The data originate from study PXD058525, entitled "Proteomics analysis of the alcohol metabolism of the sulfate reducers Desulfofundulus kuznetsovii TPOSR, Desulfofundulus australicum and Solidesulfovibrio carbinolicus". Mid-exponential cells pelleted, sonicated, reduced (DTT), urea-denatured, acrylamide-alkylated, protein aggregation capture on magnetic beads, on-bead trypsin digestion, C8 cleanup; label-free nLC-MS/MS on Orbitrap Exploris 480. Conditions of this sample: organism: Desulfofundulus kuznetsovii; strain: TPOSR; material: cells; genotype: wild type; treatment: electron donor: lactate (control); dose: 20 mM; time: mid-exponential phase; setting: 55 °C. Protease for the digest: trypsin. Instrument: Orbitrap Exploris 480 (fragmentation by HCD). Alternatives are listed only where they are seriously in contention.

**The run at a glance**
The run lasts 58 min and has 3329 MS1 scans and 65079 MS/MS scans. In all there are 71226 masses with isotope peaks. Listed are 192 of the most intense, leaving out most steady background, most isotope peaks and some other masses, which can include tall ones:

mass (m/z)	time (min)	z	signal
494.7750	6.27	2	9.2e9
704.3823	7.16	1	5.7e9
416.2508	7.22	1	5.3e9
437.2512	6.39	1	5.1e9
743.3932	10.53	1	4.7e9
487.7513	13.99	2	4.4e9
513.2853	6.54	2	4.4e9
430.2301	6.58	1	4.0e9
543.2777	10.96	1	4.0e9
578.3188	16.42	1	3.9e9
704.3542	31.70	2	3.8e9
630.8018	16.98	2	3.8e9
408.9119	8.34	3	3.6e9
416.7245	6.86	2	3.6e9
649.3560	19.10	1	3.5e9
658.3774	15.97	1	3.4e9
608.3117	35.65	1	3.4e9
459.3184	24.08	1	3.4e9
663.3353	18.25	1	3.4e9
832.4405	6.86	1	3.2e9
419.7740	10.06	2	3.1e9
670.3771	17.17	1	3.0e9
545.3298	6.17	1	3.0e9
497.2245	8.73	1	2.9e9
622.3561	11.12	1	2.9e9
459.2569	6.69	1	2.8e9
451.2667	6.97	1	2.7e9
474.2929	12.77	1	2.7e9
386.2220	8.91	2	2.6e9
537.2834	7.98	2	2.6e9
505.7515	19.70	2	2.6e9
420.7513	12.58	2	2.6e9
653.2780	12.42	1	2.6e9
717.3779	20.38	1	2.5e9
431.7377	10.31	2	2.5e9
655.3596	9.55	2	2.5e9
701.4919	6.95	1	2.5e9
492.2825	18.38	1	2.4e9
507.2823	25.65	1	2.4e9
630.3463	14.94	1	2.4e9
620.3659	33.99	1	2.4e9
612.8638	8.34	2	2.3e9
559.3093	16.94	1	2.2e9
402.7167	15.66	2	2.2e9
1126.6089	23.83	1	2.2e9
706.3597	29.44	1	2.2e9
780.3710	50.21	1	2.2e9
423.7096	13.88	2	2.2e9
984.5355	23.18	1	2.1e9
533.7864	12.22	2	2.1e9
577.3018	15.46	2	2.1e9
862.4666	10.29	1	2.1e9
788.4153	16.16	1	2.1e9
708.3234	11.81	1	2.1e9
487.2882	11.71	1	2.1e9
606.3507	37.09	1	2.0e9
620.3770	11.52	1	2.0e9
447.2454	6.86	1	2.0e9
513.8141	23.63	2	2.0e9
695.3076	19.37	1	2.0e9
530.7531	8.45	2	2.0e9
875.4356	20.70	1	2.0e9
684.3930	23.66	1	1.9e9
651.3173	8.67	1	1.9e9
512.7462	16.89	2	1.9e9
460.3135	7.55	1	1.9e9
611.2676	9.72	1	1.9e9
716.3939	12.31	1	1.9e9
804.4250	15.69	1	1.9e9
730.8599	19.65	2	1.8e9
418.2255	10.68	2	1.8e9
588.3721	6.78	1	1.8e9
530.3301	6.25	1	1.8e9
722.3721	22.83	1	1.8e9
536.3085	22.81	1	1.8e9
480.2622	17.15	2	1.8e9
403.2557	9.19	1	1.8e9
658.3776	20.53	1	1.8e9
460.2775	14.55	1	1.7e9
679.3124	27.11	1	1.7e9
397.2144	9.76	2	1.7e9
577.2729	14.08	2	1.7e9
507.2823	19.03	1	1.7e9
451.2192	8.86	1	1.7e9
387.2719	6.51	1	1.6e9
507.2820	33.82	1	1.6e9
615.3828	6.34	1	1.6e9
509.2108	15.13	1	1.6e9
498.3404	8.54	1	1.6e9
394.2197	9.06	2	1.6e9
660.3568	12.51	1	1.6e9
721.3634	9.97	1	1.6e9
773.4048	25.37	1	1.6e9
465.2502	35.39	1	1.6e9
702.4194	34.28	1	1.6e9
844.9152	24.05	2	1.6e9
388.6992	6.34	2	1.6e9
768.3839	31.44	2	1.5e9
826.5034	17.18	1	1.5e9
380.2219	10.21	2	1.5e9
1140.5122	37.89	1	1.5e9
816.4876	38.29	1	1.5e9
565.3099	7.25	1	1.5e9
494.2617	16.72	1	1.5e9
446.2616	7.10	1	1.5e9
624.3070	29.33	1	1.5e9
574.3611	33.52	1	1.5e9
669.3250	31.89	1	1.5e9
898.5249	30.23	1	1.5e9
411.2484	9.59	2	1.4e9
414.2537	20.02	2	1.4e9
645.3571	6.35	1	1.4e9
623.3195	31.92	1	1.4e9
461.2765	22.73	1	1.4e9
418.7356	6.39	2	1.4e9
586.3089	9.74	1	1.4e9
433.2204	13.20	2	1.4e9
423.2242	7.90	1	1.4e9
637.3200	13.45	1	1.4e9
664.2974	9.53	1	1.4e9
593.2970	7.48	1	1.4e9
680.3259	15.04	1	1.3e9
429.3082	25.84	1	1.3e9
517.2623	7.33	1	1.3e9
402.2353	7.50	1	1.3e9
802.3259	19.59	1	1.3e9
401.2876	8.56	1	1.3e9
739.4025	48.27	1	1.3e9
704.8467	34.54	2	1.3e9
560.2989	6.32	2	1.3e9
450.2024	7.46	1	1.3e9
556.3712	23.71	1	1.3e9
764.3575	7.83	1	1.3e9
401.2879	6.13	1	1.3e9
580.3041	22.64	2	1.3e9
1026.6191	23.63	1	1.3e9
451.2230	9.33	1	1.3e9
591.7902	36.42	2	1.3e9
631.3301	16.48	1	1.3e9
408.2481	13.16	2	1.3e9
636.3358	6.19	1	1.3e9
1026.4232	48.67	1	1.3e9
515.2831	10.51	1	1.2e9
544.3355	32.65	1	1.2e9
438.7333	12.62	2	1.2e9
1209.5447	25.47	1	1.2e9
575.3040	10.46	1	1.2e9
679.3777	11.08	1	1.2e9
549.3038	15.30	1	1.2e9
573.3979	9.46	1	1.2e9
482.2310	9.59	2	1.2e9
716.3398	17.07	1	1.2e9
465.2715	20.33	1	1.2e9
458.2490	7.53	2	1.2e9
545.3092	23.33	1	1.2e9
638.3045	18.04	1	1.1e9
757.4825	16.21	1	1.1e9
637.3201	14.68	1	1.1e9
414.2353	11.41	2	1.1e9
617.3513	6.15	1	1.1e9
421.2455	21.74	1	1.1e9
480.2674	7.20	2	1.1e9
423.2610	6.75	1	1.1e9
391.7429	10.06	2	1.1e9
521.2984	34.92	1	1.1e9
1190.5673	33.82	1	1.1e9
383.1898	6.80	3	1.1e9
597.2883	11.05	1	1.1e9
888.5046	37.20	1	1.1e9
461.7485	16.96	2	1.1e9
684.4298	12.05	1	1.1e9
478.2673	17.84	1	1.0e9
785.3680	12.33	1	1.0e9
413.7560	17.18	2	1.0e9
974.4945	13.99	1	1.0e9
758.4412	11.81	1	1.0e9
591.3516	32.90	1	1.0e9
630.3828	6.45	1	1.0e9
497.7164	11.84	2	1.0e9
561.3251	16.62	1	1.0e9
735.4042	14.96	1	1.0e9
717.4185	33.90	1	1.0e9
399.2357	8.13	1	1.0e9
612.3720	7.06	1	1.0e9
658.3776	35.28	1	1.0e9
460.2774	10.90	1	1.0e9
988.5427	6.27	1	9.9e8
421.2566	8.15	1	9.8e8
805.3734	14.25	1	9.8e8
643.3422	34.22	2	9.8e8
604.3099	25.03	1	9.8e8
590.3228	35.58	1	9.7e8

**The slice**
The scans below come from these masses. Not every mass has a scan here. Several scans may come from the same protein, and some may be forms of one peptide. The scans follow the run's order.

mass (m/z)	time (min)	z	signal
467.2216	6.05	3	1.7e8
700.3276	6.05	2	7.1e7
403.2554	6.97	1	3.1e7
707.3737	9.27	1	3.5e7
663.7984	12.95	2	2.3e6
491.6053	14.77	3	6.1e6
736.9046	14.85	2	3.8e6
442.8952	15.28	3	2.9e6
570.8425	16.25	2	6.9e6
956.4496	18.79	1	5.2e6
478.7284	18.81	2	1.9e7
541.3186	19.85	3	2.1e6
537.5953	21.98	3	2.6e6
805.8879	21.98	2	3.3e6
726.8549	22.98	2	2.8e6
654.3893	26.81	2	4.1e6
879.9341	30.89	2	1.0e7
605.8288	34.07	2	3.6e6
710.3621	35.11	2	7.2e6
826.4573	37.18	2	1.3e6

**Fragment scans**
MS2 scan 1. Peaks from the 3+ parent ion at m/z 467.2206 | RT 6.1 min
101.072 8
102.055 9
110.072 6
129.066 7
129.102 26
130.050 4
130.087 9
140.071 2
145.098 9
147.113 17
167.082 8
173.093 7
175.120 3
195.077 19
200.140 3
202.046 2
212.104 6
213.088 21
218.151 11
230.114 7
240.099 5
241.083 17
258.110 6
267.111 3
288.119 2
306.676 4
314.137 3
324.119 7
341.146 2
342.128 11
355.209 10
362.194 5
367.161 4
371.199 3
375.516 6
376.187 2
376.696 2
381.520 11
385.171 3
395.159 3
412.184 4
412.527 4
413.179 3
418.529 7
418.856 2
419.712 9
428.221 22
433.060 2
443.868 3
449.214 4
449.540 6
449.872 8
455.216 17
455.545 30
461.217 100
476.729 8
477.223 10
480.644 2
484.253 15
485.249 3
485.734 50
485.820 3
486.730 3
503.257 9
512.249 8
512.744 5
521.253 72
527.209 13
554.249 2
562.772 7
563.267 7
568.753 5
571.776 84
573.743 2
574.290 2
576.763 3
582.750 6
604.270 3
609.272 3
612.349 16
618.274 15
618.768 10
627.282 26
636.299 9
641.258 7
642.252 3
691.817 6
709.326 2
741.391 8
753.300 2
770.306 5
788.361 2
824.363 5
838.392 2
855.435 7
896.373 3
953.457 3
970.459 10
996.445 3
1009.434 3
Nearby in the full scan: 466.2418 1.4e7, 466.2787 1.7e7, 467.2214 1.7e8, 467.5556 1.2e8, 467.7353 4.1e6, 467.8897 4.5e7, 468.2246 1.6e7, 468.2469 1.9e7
Peak assignments:
ion	m/z
y1 +K	147.113
y2 +A	218.151
y3 +H	355.209
y4 +E	484.253
y5 +K	612.349
y5^2	306.676
y6 +E	741.391
y6^2	371.199
y7 +N	855.435
y7^2	428.221
y8 +D	970.459
y8^2	485.734
y9^2 +A	521.253
y10^2 +T	571.776
y10^3	381.520
y11^2 +E	636.299
b2 +QE	258.110
y1-H2O	129.102
y1-NH3	130.087
y2-H2O	200.140
y6-H2O^2	362.194
y7-NH3^2	419.712
y8-H2O^2	476.729
y8-NH3^2	477.223
y9-H2O^2	512.249
y9-NH3^2	512.744
y10-H2O^2	562.772
y10-NH3^2	563.267
b2-H2O	240.099
b2-NH3	241.083
b3-H2O	341.146
b3-NH3	342.128
b4-H2O	412.184
b5-H2O	527.209
b6-H2O	641.258
b10-H2O^2	582.750
b11-H2O^2	618.274
b11-NH3^2	618.768
a1	101.072
a2	230.114
precursor-H2O^3	461.217
TA-CO internal	145.098
TA internal	173.093
EH internal	267.111
TAD internal	288.119
imm(E)	102.055
imm(H)	110.072
Proposed peptide: QETADNEKEHAK
Probability correct: 99%
From: Rubrerythrin (SAMN02745219_03239, A0A1M6LTK3, Desulfofundulus thermosubterraneus)

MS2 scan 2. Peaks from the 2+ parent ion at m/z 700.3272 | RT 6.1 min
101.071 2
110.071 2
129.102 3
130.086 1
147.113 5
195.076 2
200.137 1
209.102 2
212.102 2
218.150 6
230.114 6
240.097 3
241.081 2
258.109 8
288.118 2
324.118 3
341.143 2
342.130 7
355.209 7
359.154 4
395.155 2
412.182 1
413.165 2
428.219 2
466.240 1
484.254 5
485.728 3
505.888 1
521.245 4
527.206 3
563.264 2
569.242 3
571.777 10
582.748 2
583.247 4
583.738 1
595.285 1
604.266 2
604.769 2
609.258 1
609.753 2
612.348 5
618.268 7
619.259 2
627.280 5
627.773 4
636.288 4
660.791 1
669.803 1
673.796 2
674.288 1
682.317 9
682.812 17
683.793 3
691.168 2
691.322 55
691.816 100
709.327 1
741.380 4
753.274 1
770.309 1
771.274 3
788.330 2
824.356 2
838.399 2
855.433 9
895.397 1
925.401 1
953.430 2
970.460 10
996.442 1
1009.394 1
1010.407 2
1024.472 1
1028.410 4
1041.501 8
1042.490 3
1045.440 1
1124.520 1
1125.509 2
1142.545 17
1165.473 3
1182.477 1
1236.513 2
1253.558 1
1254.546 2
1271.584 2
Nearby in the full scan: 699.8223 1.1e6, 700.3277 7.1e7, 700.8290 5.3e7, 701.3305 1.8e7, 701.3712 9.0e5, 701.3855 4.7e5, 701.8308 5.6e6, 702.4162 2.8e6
The same neutral mass as scan 1, in a different charge state and at about the same time. Recurring here: scan 1's y6, y7, y7^2, y8, y8^2, y9^2, y10^2 and y11^2.
Peak assignments:
ion	m/z
y1 +K	147.113
y2 +A	218.150
y3 +H	355.209
y4 +E	484.254
y5 +K	612.348
y6 +E	741.380
y7 +N	855.433
y7^2	428.219
y8 +D	970.460
y8^2	485.728
y9 +A	1041.501
y9^2	521.245
y10 +T	1142.545
y10^2	571.777
y11 +E	1271.584
y11^2	636.288
b2 +QE	258.109
b3 +T	359.154
b9	1045.440
b11 +HA	1253.558
b11^2	627.280
y1-H2O	129.102
y1-NH3	130.086
y4-H2O	466.240
y7-NH3	838.399
y8-NH3	953.430
y9-NH3	1024.472
y10-H2O	1124.520
y10-NH3	1125.509
y10-NH3^2	563.264
y11-NH3	1254.546
y11-NH3^2	627.773
b2-H2O	240.097
b2-NH3	241.081
b3-H2O	341.143
b3-NH3	342.130
b4-H2O	412.182
b4-NH3	413.165
b5-H2O	527.206
b7-H2O	770.309
b7-NH3	771.274
b9-NH3	1028.410
b10-NH3	1165.473
b10-H2O^2	582.748
b10-NH3^2	583.247
b11-NH3	1236.513
b11-H2O^2	618.268
a1	101.071
a2	230.114
precursor-H2O^2	691.322
precursor-NH3^2	691.816
HA internal	209.102
TAD internal	288.118
imm(H)	110.071
Proposed peptide: QETADNEKEHAK
Probability correct: 99%
From: Rubrerythrin (SAMN02745219_03239, A0A1M6LTK3, Desulfofundulus thermosubterraneus)

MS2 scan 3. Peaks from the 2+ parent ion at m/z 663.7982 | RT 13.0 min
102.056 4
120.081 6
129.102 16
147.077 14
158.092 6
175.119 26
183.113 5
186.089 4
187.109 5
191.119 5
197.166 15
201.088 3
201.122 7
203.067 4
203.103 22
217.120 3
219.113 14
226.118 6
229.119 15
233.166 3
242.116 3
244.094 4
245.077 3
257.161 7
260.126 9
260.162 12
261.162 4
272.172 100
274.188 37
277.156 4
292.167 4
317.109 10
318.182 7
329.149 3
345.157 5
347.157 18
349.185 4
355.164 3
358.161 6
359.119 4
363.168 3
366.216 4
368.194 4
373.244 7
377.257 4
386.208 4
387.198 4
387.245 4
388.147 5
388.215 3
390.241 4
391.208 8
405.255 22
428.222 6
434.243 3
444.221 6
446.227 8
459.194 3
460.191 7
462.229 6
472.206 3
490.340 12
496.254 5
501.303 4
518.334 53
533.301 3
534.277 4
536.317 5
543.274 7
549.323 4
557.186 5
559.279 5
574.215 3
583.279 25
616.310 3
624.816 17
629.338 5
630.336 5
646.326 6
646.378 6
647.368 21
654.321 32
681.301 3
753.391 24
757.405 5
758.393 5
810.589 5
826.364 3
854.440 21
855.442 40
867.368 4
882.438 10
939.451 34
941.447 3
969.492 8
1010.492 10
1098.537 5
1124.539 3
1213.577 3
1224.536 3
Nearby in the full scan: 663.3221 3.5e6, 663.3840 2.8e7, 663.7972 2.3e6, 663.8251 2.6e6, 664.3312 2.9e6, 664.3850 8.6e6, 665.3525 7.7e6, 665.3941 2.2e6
Peak assignments:
ion	m/z
y1 +R	175.119
y3 +SS	349.185
y4 +F	496.254
y5 +S	583.279
y6 +A	654.321
y7 +V	753.391
y8 +E	882.438
y9 +G	939.451
y10 +A	1010.492
y11 +N	1124.539
b2 +SD	203.067
b3 +N	317.109
b4 +A	388.147
b6 +GE	574.215
y1-NH3	158.092
y7-H2O^2	368.194
b6-NH3	557.186
imm(E)	102.056
imm(F)	120.081
Proposed peptide: SDNAGEVASFSSR
Probability correct: 99%
From: S-layer homology domain-containing protein (SAMN02745219_02076, A0A1M6HQC9, Desulfofundulus thermosubterraneus)

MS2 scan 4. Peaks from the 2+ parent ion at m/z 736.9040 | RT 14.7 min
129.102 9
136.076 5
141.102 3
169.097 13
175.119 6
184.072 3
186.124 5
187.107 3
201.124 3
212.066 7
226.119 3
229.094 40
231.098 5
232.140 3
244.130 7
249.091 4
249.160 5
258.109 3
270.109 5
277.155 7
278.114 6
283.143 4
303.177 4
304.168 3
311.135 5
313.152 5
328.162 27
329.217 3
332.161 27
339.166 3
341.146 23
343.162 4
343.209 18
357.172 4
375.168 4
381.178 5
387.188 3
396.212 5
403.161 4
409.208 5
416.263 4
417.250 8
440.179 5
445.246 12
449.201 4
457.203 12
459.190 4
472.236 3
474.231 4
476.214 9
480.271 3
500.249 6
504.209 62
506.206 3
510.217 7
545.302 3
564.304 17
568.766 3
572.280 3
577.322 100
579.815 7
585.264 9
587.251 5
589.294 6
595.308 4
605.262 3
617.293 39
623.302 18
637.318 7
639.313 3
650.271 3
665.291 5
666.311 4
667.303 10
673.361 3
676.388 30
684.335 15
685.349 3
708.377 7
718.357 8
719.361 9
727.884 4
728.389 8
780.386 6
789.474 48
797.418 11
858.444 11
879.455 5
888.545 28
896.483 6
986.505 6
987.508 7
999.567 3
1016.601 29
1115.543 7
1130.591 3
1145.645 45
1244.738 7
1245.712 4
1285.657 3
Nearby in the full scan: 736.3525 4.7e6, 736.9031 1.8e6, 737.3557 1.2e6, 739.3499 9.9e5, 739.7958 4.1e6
Peak assignments:
ion	m/z
y1 +R	175.119
y3 +PA	343.209
y4 +H	480.271
y5 +P	577.322
y6 +V	676.388
y7 +L	789.474
y8 +V	888.545
y9 +Q	1016.601
y10 +E	1145.645
b2 +NN	229.094
b3 +V	328.162
b4 +E	457.203
b5 +Q	585.264
b6 +V	684.335
b7 +L	797.418
b8 +V	896.483
b10 +PH	1130.591
y9-NH3	999.567
b2-NH3	212.066
b3-NH3	311.135
b4-NH3	440.179
b6-NH3	667.303
b7-NH3	780.386
b8-NH3	879.455
precursor-NH3^2	728.389
PA-CO internal	141.102
PA internal	169.097
EQ internal	258.109
NVE internal	343.162
Proposed peptide: NNVEQVLVPHPAR
Probability correct: 99%
From: a variant or close relative of S-layer homology domain-containing protein (SAMN02745219_02076, A0A1M6HQC9, Desulfofundulus thermosubterraneus)

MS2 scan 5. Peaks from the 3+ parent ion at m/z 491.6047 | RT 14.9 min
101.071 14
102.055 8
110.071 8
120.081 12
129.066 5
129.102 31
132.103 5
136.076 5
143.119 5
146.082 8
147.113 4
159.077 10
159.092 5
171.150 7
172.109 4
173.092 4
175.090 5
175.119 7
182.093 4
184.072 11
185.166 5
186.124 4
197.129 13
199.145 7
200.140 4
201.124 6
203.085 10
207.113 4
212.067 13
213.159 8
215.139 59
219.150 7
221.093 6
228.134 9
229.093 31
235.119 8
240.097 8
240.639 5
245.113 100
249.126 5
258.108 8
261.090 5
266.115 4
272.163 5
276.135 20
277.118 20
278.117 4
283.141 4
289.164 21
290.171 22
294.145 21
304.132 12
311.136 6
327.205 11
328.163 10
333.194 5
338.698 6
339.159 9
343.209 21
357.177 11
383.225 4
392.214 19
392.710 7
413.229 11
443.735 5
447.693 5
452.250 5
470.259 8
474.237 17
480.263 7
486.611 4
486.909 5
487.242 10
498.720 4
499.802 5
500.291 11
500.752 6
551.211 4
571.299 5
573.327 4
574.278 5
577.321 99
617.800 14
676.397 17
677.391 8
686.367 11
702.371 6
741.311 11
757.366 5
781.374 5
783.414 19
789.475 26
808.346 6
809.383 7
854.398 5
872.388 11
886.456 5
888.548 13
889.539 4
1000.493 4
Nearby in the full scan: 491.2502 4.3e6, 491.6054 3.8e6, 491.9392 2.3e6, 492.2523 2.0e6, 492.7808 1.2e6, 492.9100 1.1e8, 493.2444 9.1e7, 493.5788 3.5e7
Same neutral mass as scan 4, at another charge and at about the same time. Recurring here: scan 4's b3, y1, y3, y4, y5, y6, y7 and y8.
Peak assignments:
ion	m/z
y1 +R	175.119
y3 +PA	343.209
y3^2	172.109
y4 +H	480.263
y4^2	240.639
y5 +P	577.321
y5^2	289.164
y6 +V	676.397
y6^2	338.698
y7 +L	789.475
y8 +V	888.548
y10^2 +EQ	573.327
b2 +NN	229.093
b3 +V	328.163
y9-NH3^2	500.291
b2-NH3	212.067
b3-NH3	311.136
VEQ internal	357.177
EQVL internal	470.259
imm(Q)	101.071
imm(E)	102.055
imm(H)	110.071
Proposed peptide: NNVEQVLVPHPAR
Probability correct: 99%
From: a variant or close relative of S-layer homology domain-containing protein (SAMN02745219_02076, A0A1M6HQC9, Desulfofundulus thermosubterraneus)

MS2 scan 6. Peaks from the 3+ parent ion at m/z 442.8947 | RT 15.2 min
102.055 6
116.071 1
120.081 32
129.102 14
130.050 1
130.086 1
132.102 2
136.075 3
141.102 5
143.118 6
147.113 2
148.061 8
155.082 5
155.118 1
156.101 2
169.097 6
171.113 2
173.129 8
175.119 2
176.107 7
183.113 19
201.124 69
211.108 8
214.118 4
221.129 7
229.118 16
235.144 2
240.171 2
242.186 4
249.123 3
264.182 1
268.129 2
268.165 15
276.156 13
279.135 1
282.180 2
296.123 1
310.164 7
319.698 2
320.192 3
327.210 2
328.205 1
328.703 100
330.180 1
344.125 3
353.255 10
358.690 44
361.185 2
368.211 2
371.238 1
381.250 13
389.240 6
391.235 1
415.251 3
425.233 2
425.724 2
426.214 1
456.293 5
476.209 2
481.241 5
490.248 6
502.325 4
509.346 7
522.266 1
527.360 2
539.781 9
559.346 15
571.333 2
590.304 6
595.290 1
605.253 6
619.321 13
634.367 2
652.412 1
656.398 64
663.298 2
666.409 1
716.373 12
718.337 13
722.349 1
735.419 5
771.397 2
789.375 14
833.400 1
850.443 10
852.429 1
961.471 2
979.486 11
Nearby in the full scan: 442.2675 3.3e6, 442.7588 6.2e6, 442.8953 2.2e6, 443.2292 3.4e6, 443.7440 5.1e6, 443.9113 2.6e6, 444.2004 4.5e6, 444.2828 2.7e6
Peak assignments:
ion	m/z
y1 +K	147.113
y3 +PF	391.235
y5 +SR	634.367
y6 +T	735.419
y6^2	368.211
y7 +D	850.443
y7^2	425.724
y8 +E	979.486
y8^2	490.248
y9^2 +V	539.781
y10^2 +T	590.304
b2 +FT	249.123
y1-H2O	129.102
y1-NH3	130.086
y8-H2O	961.471
y8-H2O^2	481.241
b3-H2O	330.180
a2	221.129
imm(E)	102.055
imm(F)	120.081
Proposed peptide: FTVEDTSRPFK
Probability correct: 99%
From: S-layer homology domain-containing protein (SAMN02745219_02076, A0A1M6HQC9, Desulfofundulus thermosubterraneus)

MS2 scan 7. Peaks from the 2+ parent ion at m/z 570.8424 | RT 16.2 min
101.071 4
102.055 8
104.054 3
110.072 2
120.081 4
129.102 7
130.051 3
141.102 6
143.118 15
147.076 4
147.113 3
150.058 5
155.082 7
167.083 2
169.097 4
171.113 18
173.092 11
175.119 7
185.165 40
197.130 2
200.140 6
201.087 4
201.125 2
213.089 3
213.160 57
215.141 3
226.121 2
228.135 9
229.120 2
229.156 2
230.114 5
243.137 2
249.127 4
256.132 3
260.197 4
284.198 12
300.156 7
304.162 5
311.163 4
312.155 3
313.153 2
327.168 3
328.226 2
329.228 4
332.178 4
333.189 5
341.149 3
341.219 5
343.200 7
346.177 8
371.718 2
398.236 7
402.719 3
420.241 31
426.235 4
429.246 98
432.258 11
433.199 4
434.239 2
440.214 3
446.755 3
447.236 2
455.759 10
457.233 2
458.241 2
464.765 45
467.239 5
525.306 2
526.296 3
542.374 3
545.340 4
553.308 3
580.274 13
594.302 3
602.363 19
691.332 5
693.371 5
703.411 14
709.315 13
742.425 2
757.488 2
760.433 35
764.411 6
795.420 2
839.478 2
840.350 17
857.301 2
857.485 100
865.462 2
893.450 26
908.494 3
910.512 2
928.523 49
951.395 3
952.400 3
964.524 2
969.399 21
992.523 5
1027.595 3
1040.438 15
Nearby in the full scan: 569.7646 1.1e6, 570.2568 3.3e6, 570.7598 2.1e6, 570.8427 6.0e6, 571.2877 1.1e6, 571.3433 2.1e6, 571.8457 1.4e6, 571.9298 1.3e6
Peak assignments:
ion	m/z
y1 +R	175.119
y3 +SA	333.189
y4 +V	432.258
y5 +I	545.340
y6 +G	602.363
y7 +T	703.411
y8 +G	760.433
y9 +P	857.485
y9^2	429.246
y10 +A	928.523
y10^2	464.765
y11 +V	1027.595
b2 +LV	213.160
b3 +A	284.198
y8-H2O	742.425
y8-H2O^2	371.718
y9-H2O	839.478
y9-H2O^2	420.241
y10-H2O	910.512
y10-H2O^2	455.759
a2	185.165
AP-CO internal	141.102
VA-CO internal	143.118
PG internal	155.082
AP internal	169.097
VA internal	171.113
APG internal	226.121
PGT internal	256.132
PGTG internal	313.153
APGT internal	327.168
PGTGI internal	426.235
PGTGIV internal	525.306
Proposed peptide: LVAPGTGIVSAR
Probability correct: 99%
From: S-layer homology domain-containing protein (SAMN02745219_02076, A0A1M6HQC9, Desulfofundulus thermosubterraneus)

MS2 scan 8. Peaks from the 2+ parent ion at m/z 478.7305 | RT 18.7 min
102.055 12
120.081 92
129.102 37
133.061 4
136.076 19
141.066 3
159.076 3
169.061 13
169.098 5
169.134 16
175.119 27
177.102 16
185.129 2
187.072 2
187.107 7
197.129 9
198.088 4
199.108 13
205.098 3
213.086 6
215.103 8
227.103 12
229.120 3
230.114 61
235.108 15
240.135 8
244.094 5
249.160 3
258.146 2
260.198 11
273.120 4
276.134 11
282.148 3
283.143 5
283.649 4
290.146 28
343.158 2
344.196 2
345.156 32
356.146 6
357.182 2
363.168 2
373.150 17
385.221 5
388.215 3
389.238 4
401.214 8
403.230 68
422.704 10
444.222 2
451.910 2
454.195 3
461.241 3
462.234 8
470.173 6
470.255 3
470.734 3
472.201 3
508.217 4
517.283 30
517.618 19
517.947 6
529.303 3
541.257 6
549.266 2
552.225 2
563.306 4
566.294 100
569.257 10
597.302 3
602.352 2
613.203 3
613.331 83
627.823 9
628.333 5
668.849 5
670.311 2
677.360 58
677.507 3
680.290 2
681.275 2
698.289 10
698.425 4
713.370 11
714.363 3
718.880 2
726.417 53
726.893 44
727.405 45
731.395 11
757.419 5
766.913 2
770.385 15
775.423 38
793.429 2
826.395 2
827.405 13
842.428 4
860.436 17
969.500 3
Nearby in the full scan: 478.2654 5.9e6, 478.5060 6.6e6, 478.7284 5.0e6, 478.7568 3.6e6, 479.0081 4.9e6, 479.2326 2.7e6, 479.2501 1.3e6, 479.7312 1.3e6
Peak assignments:
ion	m/z
y1 +R	175.119
y2 +D	290.146
y3 +L	403.230
y4 +Y	566.294
y4^2	283.649
y5^2 +F	357.182
y6 +G	770.385
y7 +G	827.405
b2 +EG	187.072
b3 +G	244.094
y2-NH3	273.120
y3-H2O	385.221
y4-NH3	549.266
b2-H2O	169.061
b4-H2O	373.150
a1	102.055
a2	159.076
imm(F)	120.081
imm(Y)	136.076
Proposed peptide: EGGFYLDR
Probability correct: 99%
From: S-layer homology domain-containing protein (SAMN02745219_02076, A0A1M6HQC9, Desulfofundulus thermosubterraneus)

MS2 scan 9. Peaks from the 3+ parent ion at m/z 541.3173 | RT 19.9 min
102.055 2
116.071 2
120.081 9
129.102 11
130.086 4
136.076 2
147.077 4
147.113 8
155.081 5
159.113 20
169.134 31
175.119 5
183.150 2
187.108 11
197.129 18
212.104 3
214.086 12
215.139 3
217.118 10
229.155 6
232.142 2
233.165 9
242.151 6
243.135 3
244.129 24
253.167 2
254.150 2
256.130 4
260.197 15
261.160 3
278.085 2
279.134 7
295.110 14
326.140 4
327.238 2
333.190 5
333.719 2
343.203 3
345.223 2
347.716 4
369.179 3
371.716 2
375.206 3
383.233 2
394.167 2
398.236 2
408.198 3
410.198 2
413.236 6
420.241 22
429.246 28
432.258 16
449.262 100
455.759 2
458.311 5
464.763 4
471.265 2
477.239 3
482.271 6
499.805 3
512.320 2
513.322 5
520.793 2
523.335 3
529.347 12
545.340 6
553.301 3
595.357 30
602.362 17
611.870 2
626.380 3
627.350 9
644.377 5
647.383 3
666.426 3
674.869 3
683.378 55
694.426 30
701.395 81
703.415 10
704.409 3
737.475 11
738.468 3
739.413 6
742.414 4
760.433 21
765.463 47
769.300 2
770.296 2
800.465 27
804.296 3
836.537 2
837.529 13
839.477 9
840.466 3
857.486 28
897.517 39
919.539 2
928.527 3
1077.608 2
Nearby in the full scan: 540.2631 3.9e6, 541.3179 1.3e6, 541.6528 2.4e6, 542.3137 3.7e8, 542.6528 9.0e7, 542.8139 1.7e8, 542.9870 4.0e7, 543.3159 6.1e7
Compared with scan 7, the neutral mass is about 481.26 Da heavier. The peaks in common include scan 7's y5, y6, y7, y8, y9, y9^2, y10 and y10^2. Shifted by that mass: scan 7's b2 to 694.426 (b6 here), b3 to 765.463 (b7 here).
Peak assignments:
ion	m/z
y1 +R	175.119
y3 +SA	333.190
y4 +V	432.258
y5 +I	545.340
y6 +G	602.362
y7 +T	703.415
y8 +G	760.433
y9 +P	857.486
y9^2	429.246
y10 +A	928.527
y10^2	464.763
b4	482.271
b5 +L	595.357
b6 +V	694.426
b6^2	347.716
b7 +A	765.463
b7^2	383.233
b9 +PG	919.539
b11 +TG	1077.608
y7-H2O^2	343.203
y8-H2O^2	371.716
y9-H2O	839.477
y9-NH3	840.466
y9-H2O^2	420.241
y10-H2O^2	455.759
b2-NH3	253.167
PGT internal	256.130
Proposed peptide: IRPDLVAPGTGIVSAR
Probability correct: 99%
From: S-layer homology domain-containing protein (SAMN02745219_02076, A0A1M6HQC9, Desulfofundulus thermosubterraneus)

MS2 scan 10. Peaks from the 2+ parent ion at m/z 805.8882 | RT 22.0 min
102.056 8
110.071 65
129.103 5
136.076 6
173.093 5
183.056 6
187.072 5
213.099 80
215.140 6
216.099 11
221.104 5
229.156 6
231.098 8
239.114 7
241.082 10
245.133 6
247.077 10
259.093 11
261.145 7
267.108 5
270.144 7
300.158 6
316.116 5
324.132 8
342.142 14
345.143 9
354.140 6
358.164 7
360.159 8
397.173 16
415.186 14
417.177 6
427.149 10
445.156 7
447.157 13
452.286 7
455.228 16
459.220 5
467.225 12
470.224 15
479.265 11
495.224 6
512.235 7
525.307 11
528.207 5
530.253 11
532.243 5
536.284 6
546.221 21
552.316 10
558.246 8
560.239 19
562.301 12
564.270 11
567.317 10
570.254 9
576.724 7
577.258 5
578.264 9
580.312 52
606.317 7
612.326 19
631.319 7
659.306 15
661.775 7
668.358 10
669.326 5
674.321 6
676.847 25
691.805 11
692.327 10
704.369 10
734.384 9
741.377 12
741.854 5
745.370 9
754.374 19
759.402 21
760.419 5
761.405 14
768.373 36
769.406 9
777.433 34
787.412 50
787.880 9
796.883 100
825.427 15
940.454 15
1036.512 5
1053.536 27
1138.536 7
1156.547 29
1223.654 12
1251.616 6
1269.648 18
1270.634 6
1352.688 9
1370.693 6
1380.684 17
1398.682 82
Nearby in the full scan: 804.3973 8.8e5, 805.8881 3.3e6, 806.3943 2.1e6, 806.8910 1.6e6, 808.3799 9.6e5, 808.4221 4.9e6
Peak assignments:
ion	m/z
y2 +HG	213.099
y3 +E	342.142
y4 +L	455.228
y5 +D	570.254
y6 +V	669.326
y7 +R	825.427
y8 +D	940.454
y9 +I	1053.536
y11 +GI	1223.654
y11^2	612.326
y12 +E	1352.688
y12^2	676.847
y13^2 +E	741.377
b2 +EE	259.093
b4 +EG	445.156
b5 +I	558.246
b10	1156.547
b11 +L	1269.648
b12 +E	1398.682
b13^2 +H	768.373
y3-H2O	324.132
y9-NH3	1036.512
b2-H2O	241.082
b4-H2O	427.149
b10-H2O	1138.536
b11-H2O	1251.616
b12-H2O	1380.684
a1	102.056
a2	231.098
a12	1370.693
precursor-H2O^2	796.883
EG internal	187.072
EH-CO internal	239.114
EH internal	267.108
EGI internal	300.158
EEG internal	316.116
DLE internal	358.164
DLEH internal	495.224
imm(H)	110.071
Proposed peptide: EEEGIIDRVDLEHG
Probability correct: 99%
From: S-layer homology domain-containing protein (SAMN02745219_02076, A0A1M6HQC9, Desulfofundulus thermosubterraneus)

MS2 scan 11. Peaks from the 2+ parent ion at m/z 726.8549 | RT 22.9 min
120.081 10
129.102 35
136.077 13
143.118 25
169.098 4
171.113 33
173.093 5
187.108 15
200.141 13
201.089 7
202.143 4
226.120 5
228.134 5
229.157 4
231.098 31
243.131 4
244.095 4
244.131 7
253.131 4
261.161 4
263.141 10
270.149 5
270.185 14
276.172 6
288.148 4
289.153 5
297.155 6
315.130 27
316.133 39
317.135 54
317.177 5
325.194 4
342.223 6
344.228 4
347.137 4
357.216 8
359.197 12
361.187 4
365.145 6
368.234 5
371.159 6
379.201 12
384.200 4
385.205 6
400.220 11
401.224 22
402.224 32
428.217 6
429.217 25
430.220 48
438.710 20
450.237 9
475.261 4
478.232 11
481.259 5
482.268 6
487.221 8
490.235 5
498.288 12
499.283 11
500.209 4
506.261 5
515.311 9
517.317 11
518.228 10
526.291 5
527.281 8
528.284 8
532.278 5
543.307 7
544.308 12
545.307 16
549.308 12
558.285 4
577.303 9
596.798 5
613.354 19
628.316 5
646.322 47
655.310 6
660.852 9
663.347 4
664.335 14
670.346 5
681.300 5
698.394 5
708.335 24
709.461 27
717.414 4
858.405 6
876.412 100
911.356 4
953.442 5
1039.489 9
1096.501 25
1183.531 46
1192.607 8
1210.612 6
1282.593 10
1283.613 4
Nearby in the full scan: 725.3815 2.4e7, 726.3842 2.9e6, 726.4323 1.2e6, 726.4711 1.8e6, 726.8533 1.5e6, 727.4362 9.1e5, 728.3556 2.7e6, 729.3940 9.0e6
Peak assignments:
ion	m/z
y2 +PD	231.098
y3 +K	359.197
y4 +F	506.261
y6 +GT	664.335
y8 +PD	876.412
y8^2	438.710
y9 +Y	1039.489
y10 +G	1096.501
y11 +S	1183.531
y12 +V	1282.593
b2 +GI	171.113
b3 +V	270.185
b4 +S	357.216
b6 +GY	577.303
y6-H2O	646.322
y8-H2O	858.405
a2	143.118
a6	549.308
VSG-H2O internal	226.120
VSG internal	244.131
PDGT internal	371.159
PDGTF internal	518.228
imm(F)	120.081
imm(Y)	136.077
Proposed peptide: GIVSGYPDGTFKPD
Probability correct: 99%
From: S-layer homology domain-containing protein (SAMN02745219_02076, A0A1M6HQC9, Desulfofundulus thermosubterraneus)

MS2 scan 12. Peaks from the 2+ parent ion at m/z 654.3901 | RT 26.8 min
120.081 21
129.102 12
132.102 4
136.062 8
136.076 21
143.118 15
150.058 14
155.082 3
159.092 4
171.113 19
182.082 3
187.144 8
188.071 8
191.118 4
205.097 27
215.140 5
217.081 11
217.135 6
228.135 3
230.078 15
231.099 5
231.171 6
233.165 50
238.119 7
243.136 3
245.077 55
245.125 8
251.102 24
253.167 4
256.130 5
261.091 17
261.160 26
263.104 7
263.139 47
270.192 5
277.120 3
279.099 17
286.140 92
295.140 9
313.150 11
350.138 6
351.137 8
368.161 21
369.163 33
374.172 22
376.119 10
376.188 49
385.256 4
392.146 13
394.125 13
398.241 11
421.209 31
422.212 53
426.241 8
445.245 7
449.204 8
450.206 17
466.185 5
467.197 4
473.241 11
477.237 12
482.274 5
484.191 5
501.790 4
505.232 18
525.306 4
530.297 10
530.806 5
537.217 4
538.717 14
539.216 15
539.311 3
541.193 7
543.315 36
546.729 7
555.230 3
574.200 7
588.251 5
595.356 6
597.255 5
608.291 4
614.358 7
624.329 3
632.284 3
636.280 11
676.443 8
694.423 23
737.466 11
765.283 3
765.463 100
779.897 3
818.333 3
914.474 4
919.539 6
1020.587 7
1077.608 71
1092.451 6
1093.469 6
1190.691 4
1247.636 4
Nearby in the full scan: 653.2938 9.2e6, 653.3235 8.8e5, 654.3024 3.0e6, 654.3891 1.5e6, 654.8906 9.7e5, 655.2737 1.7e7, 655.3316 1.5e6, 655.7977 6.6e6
Relative to scan 9, this peptide measures about 314.16 Da lighter. Recurring here: scan 9's b4, b5, b6, b7, b9 and b11. Moved by the same mass: that scan's y5 to 231.171 (y2 here), y9 to 543.315 (y6 here), y10 to 614.358 (y7 here).
Peak assignments:
ion	m/z
y2 +IV	231.171
y6	543.315
y7 +A	614.358
b2 +IR	270.192
b4 +PD	482.274
b5 +L	595.356
b6 +V	694.423
b7 +A	765.463
b9 +PG	919.539
b10 +T	1020.587
b11 +G	1077.608
b11^2	539.311
b12 +I	1190.691
y6-H2O	525.306
b2-NH3	253.167
b10-H2O^2	501.790
b11-H2O^2	530.297
a7	737.466
PGT-H2O internal	238.119
PGT internal	256.130
PGTG internal	313.150
Proposed peptide: IRPDLVAPGTGIV
Probability correct: 99%
From: S-layer homology domain-containing protein (SAMN02745219_02076, A0A1M6HQC9, Desulfofundulus thermosubterraneus)

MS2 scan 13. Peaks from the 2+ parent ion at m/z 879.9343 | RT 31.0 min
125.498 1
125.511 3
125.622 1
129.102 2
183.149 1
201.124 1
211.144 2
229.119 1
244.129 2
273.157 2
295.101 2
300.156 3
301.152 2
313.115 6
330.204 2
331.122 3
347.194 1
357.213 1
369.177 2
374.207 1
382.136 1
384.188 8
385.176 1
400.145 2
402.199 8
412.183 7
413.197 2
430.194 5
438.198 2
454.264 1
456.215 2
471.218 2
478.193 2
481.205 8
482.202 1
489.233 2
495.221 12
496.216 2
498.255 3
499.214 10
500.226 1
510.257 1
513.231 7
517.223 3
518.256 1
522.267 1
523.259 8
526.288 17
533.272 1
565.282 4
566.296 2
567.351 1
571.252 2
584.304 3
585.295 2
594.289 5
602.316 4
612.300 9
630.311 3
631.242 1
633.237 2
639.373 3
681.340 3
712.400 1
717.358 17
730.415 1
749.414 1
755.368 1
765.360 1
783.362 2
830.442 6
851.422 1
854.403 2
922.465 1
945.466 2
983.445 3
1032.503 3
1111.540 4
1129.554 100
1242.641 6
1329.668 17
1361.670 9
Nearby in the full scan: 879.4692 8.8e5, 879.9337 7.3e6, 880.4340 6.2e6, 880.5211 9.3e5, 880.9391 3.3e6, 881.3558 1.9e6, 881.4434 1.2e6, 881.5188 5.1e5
Peak assignments:
ion	m/z
y3 +AEK	347.194
y4 +W	533.272
y6 +PS	717.358
y7 +L	830.442
y8 +D	945.466
y9 +S	1032.503
y10 +P	1129.554
y10^2	565.282
y11 +I	1242.641
y12 +S	1329.668
b4	331.122
b5 +V	430.194
b6 +S	517.223
b7 +I	630.311
y1-H2O	129.102
y10-H2O	1111.540
b4-H2O	313.115
b5-H2O	412.183
b6-H2O	499.214
b7-H2O	612.300
a5	402.199
a6	489.233
a7	602.316
IP-CO internal	183.149
SI internal	201.124
IP internal	211.144
DL internal	229.119
SGV internal	244.129
GSGV internal	301.152
GVSI internal	357.213
PSDLP internal	510.257
PSWAE internal	571.252
Proposed peptide: EGSGVSIPSDLPSWAEK
Probability correct: 99%
From: S-layer homology domain-containing protein (SAMN02745219_02076, A0A1M6HQC9, Desulfofundulus thermosubterraneus)

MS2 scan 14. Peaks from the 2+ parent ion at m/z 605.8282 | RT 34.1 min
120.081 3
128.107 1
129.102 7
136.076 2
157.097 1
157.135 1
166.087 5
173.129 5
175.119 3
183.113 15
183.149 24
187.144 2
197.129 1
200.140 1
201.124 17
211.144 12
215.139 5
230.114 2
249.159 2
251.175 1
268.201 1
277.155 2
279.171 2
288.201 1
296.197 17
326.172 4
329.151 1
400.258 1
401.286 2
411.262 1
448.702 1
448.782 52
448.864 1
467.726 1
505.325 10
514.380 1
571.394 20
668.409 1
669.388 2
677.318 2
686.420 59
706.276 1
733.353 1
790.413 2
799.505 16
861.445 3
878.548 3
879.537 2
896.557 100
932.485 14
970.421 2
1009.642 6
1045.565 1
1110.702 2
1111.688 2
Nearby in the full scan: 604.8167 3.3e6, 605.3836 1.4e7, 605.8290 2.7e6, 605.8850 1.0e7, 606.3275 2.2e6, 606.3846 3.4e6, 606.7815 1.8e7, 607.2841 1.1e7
Peak assignments:
ion	m/z
y1 +F	166.087
y2 +I	279.171
b2 +KA	200.140
b6	677.318
b7 +I	790.413
b8 +A	861.445
b9 +A	932.485
b10 +I	1045.565
b2-NH3	183.113
imm(F)	120.081
imm(Y)	136.076
Proposed peptide: KAGYEQIAAIF
Probability correct: 85%
From: Rubrerythrin (SAMN02745219_03239, A0A1M6LTK3, Desulfofundulus thermosubterraneus)

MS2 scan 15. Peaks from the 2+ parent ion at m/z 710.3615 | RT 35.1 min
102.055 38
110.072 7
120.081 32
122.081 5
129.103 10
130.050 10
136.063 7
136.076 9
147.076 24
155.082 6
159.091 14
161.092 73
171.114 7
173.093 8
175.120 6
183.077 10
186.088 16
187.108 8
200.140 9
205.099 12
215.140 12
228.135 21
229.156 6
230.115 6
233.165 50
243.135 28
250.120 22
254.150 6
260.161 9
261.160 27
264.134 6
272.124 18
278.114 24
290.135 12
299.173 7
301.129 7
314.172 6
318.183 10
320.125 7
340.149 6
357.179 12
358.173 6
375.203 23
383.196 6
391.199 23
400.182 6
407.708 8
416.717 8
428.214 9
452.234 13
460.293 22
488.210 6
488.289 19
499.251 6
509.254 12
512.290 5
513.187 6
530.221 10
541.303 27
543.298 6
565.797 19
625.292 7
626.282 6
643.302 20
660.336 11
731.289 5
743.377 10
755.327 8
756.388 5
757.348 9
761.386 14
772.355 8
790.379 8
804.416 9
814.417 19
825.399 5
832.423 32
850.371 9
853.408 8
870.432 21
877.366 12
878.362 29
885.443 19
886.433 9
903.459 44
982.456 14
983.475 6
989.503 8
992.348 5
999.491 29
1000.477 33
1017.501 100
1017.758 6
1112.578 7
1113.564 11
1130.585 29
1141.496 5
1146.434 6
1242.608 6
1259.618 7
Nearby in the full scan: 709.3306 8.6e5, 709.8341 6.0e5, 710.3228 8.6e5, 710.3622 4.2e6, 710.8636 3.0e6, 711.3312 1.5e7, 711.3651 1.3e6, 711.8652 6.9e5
Peak assignments:
ion	m/z
y2 +AA	161.092
y3 +E	290.135
b2 +FL	261.160
b3 +G	318.183
b4 +G	375.203
b5 +I	488.289
b7 +GD	660.336
b8 +T	761.386
b9 +A	832.423
b10 +A	903.459
b11 +N	1017.501
b12 +L	1130.585
b13 +E	1259.618
y3-H2O	272.124
y5-H2O	499.251
b8-H2O	743.377
b9-H2O	814.417
b10-H2O	885.443
b11-H2O	999.491
b11-NH3	1000.477
b12-H2O	1112.578
b12-NH3	1113.564
b13-NH3	1242.608
a2	233.165
a5	460.293
a11	989.503
TA-H2O internal	155.082
LG internal	171.114
TA internal	173.093
AN internal	186.088
NL-CO internal	200.140
LE-CO internal	215.140
NL internal	228.135
LE internal	243.135
ANL internal	299.173
LEA internal	314.172
NLE internal	357.179
TAAN internal	358.173
ANLE internal	428.214
imm(E)	102.055
imm(F)	120.081
Proposed peptide: FLGGIGDTAANLEAA
Probability correct: 99%
From: Rubrerythrin (SAMN02745219_03239, A0A1M6LTK3, Desulfofundulus thermosubterraneus)

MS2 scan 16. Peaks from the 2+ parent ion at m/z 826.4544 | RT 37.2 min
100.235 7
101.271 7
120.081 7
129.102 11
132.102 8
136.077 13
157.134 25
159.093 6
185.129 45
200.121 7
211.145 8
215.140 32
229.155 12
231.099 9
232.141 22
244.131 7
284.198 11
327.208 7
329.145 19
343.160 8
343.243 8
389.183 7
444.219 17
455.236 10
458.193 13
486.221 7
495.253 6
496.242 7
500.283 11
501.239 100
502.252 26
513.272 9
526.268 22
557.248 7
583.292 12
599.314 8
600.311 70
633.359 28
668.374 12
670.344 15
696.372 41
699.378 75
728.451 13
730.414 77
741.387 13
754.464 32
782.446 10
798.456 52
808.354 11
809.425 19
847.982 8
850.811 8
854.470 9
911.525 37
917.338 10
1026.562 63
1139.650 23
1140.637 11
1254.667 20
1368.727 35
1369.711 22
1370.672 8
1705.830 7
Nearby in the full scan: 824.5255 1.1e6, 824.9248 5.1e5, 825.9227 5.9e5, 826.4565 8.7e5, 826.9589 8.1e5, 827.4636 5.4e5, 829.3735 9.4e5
Peak assignments:
ion	m/z
y2 +GR	232.141
y4 +PD	444.219
y5 +G	501.239
y6 +V	600.311
y7 +V	699.378
y8 +V	798.456
y9 +L	911.525
y10 +D	1026.562
y11 +L	1139.650
y12 +D	1254.667
y13 +N	1368.727
b2 +AL	185.129
b3 +V	284.198
b5 +ND	513.272
b7 +LD	741.387
b8 +L	854.470
y6-NH3	583.292
b5-H2O	495.253
b5-NH3	496.242
a2	157.134
VND internal	329.145
NDL internal	343.160
NDLD internal	458.193
Proposed peptide: ALVNDLDLVVVGPDGR
Probability correct: 99%
From: S-layer homology domain-containing protein (SAMN02745219_02076, A0A1M6HQC9, Desulfofundulus thermosubterraneus)

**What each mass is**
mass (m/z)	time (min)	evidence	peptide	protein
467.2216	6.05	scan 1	QETADNEKEHAK	Rubrerythrin (A0A1M6LTK3)
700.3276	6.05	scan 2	QETADNEKEHAK	Rubrerythrin (A0A1M6LTK3)
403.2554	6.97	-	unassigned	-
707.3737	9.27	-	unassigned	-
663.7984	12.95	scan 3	SDNAGEVASFSSR	S-layer homology domain-containing protein (A0A1M6HQC9)
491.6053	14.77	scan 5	NNVEQVLVPHPAR	a variant or close relative of S-layer homology domain-containing protein (A0A1M6HQC9)
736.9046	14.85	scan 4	NNVEQVLVPHPAR	a variant or close relative of S-layer homology domain-containing protein (A0A1M6HQC9)
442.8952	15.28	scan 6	FTVEDTSRPFK	S-layer homology domain-containing protein (A0A1M6HQC9)
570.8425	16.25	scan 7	LVAPGTGIVSAR	S-layer homology domain-containing protein (A0A1M6HQC9)
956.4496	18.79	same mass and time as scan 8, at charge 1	EGGFYLDR	S-layer homology domain-containing protein (A0A1M6HQC9)
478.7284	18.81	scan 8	EGGFYLDR	S-layer homology domain-containing protein (A0A1M6HQC9)
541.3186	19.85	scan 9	IRPDLVAPGTGIVSAR	S-layer homology domain-containing protein (A0A1M6HQC9)
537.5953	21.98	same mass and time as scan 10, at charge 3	EEEGIIDRVDLEHG	S-layer homology domain-containing protein (A0A1M6HQC9)
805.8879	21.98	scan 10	EEEGIIDRVDLEHG	S-layer homology domain-containing protein (A0A1M6HQC9)
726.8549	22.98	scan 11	GIVSGYPDGTFKPD	S-layer homology domain-containing protein (A0A1M6HQC9)
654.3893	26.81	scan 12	IRPDLVAPGTGIV	S-layer homology domain-containing protein (A0A1M6HQC9)
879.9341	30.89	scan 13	EGSGVSIPSDLPSWAEK	S-layer homology domain-containing protein (A0A1M6HQC9)
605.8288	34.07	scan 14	KAGYEQIAAIF	Rubrerythrin (A0A1M6LTK3)
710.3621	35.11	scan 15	FLGGIGDTAANLEAA	Rubrerythrin (A0A1M6LTK3)
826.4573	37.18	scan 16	ALVNDLDLVVVGPDGR	S-layer homology domain-containing protein (A0A1M6HQC9)

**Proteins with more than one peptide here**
- Scans 1, 2, 14 and 15: 3 peptides of Rubrerythrin (SAMN02745219_03239, A0A1M6LTK3, Desulfofundulus thermosubterraneus). These scans cover residues 36-58 and 63-77 of its 178 residues.
- Scans 3, 4, 5, 6, 7, 8, 9, 10, 11, 12, 13 and 16: 11 peptides of S-layer homology domain-containing protein (SAMN02745219_02076, A0A1M6HQC9, Desulfofundulus thermosubterraneus) or of its close relatives.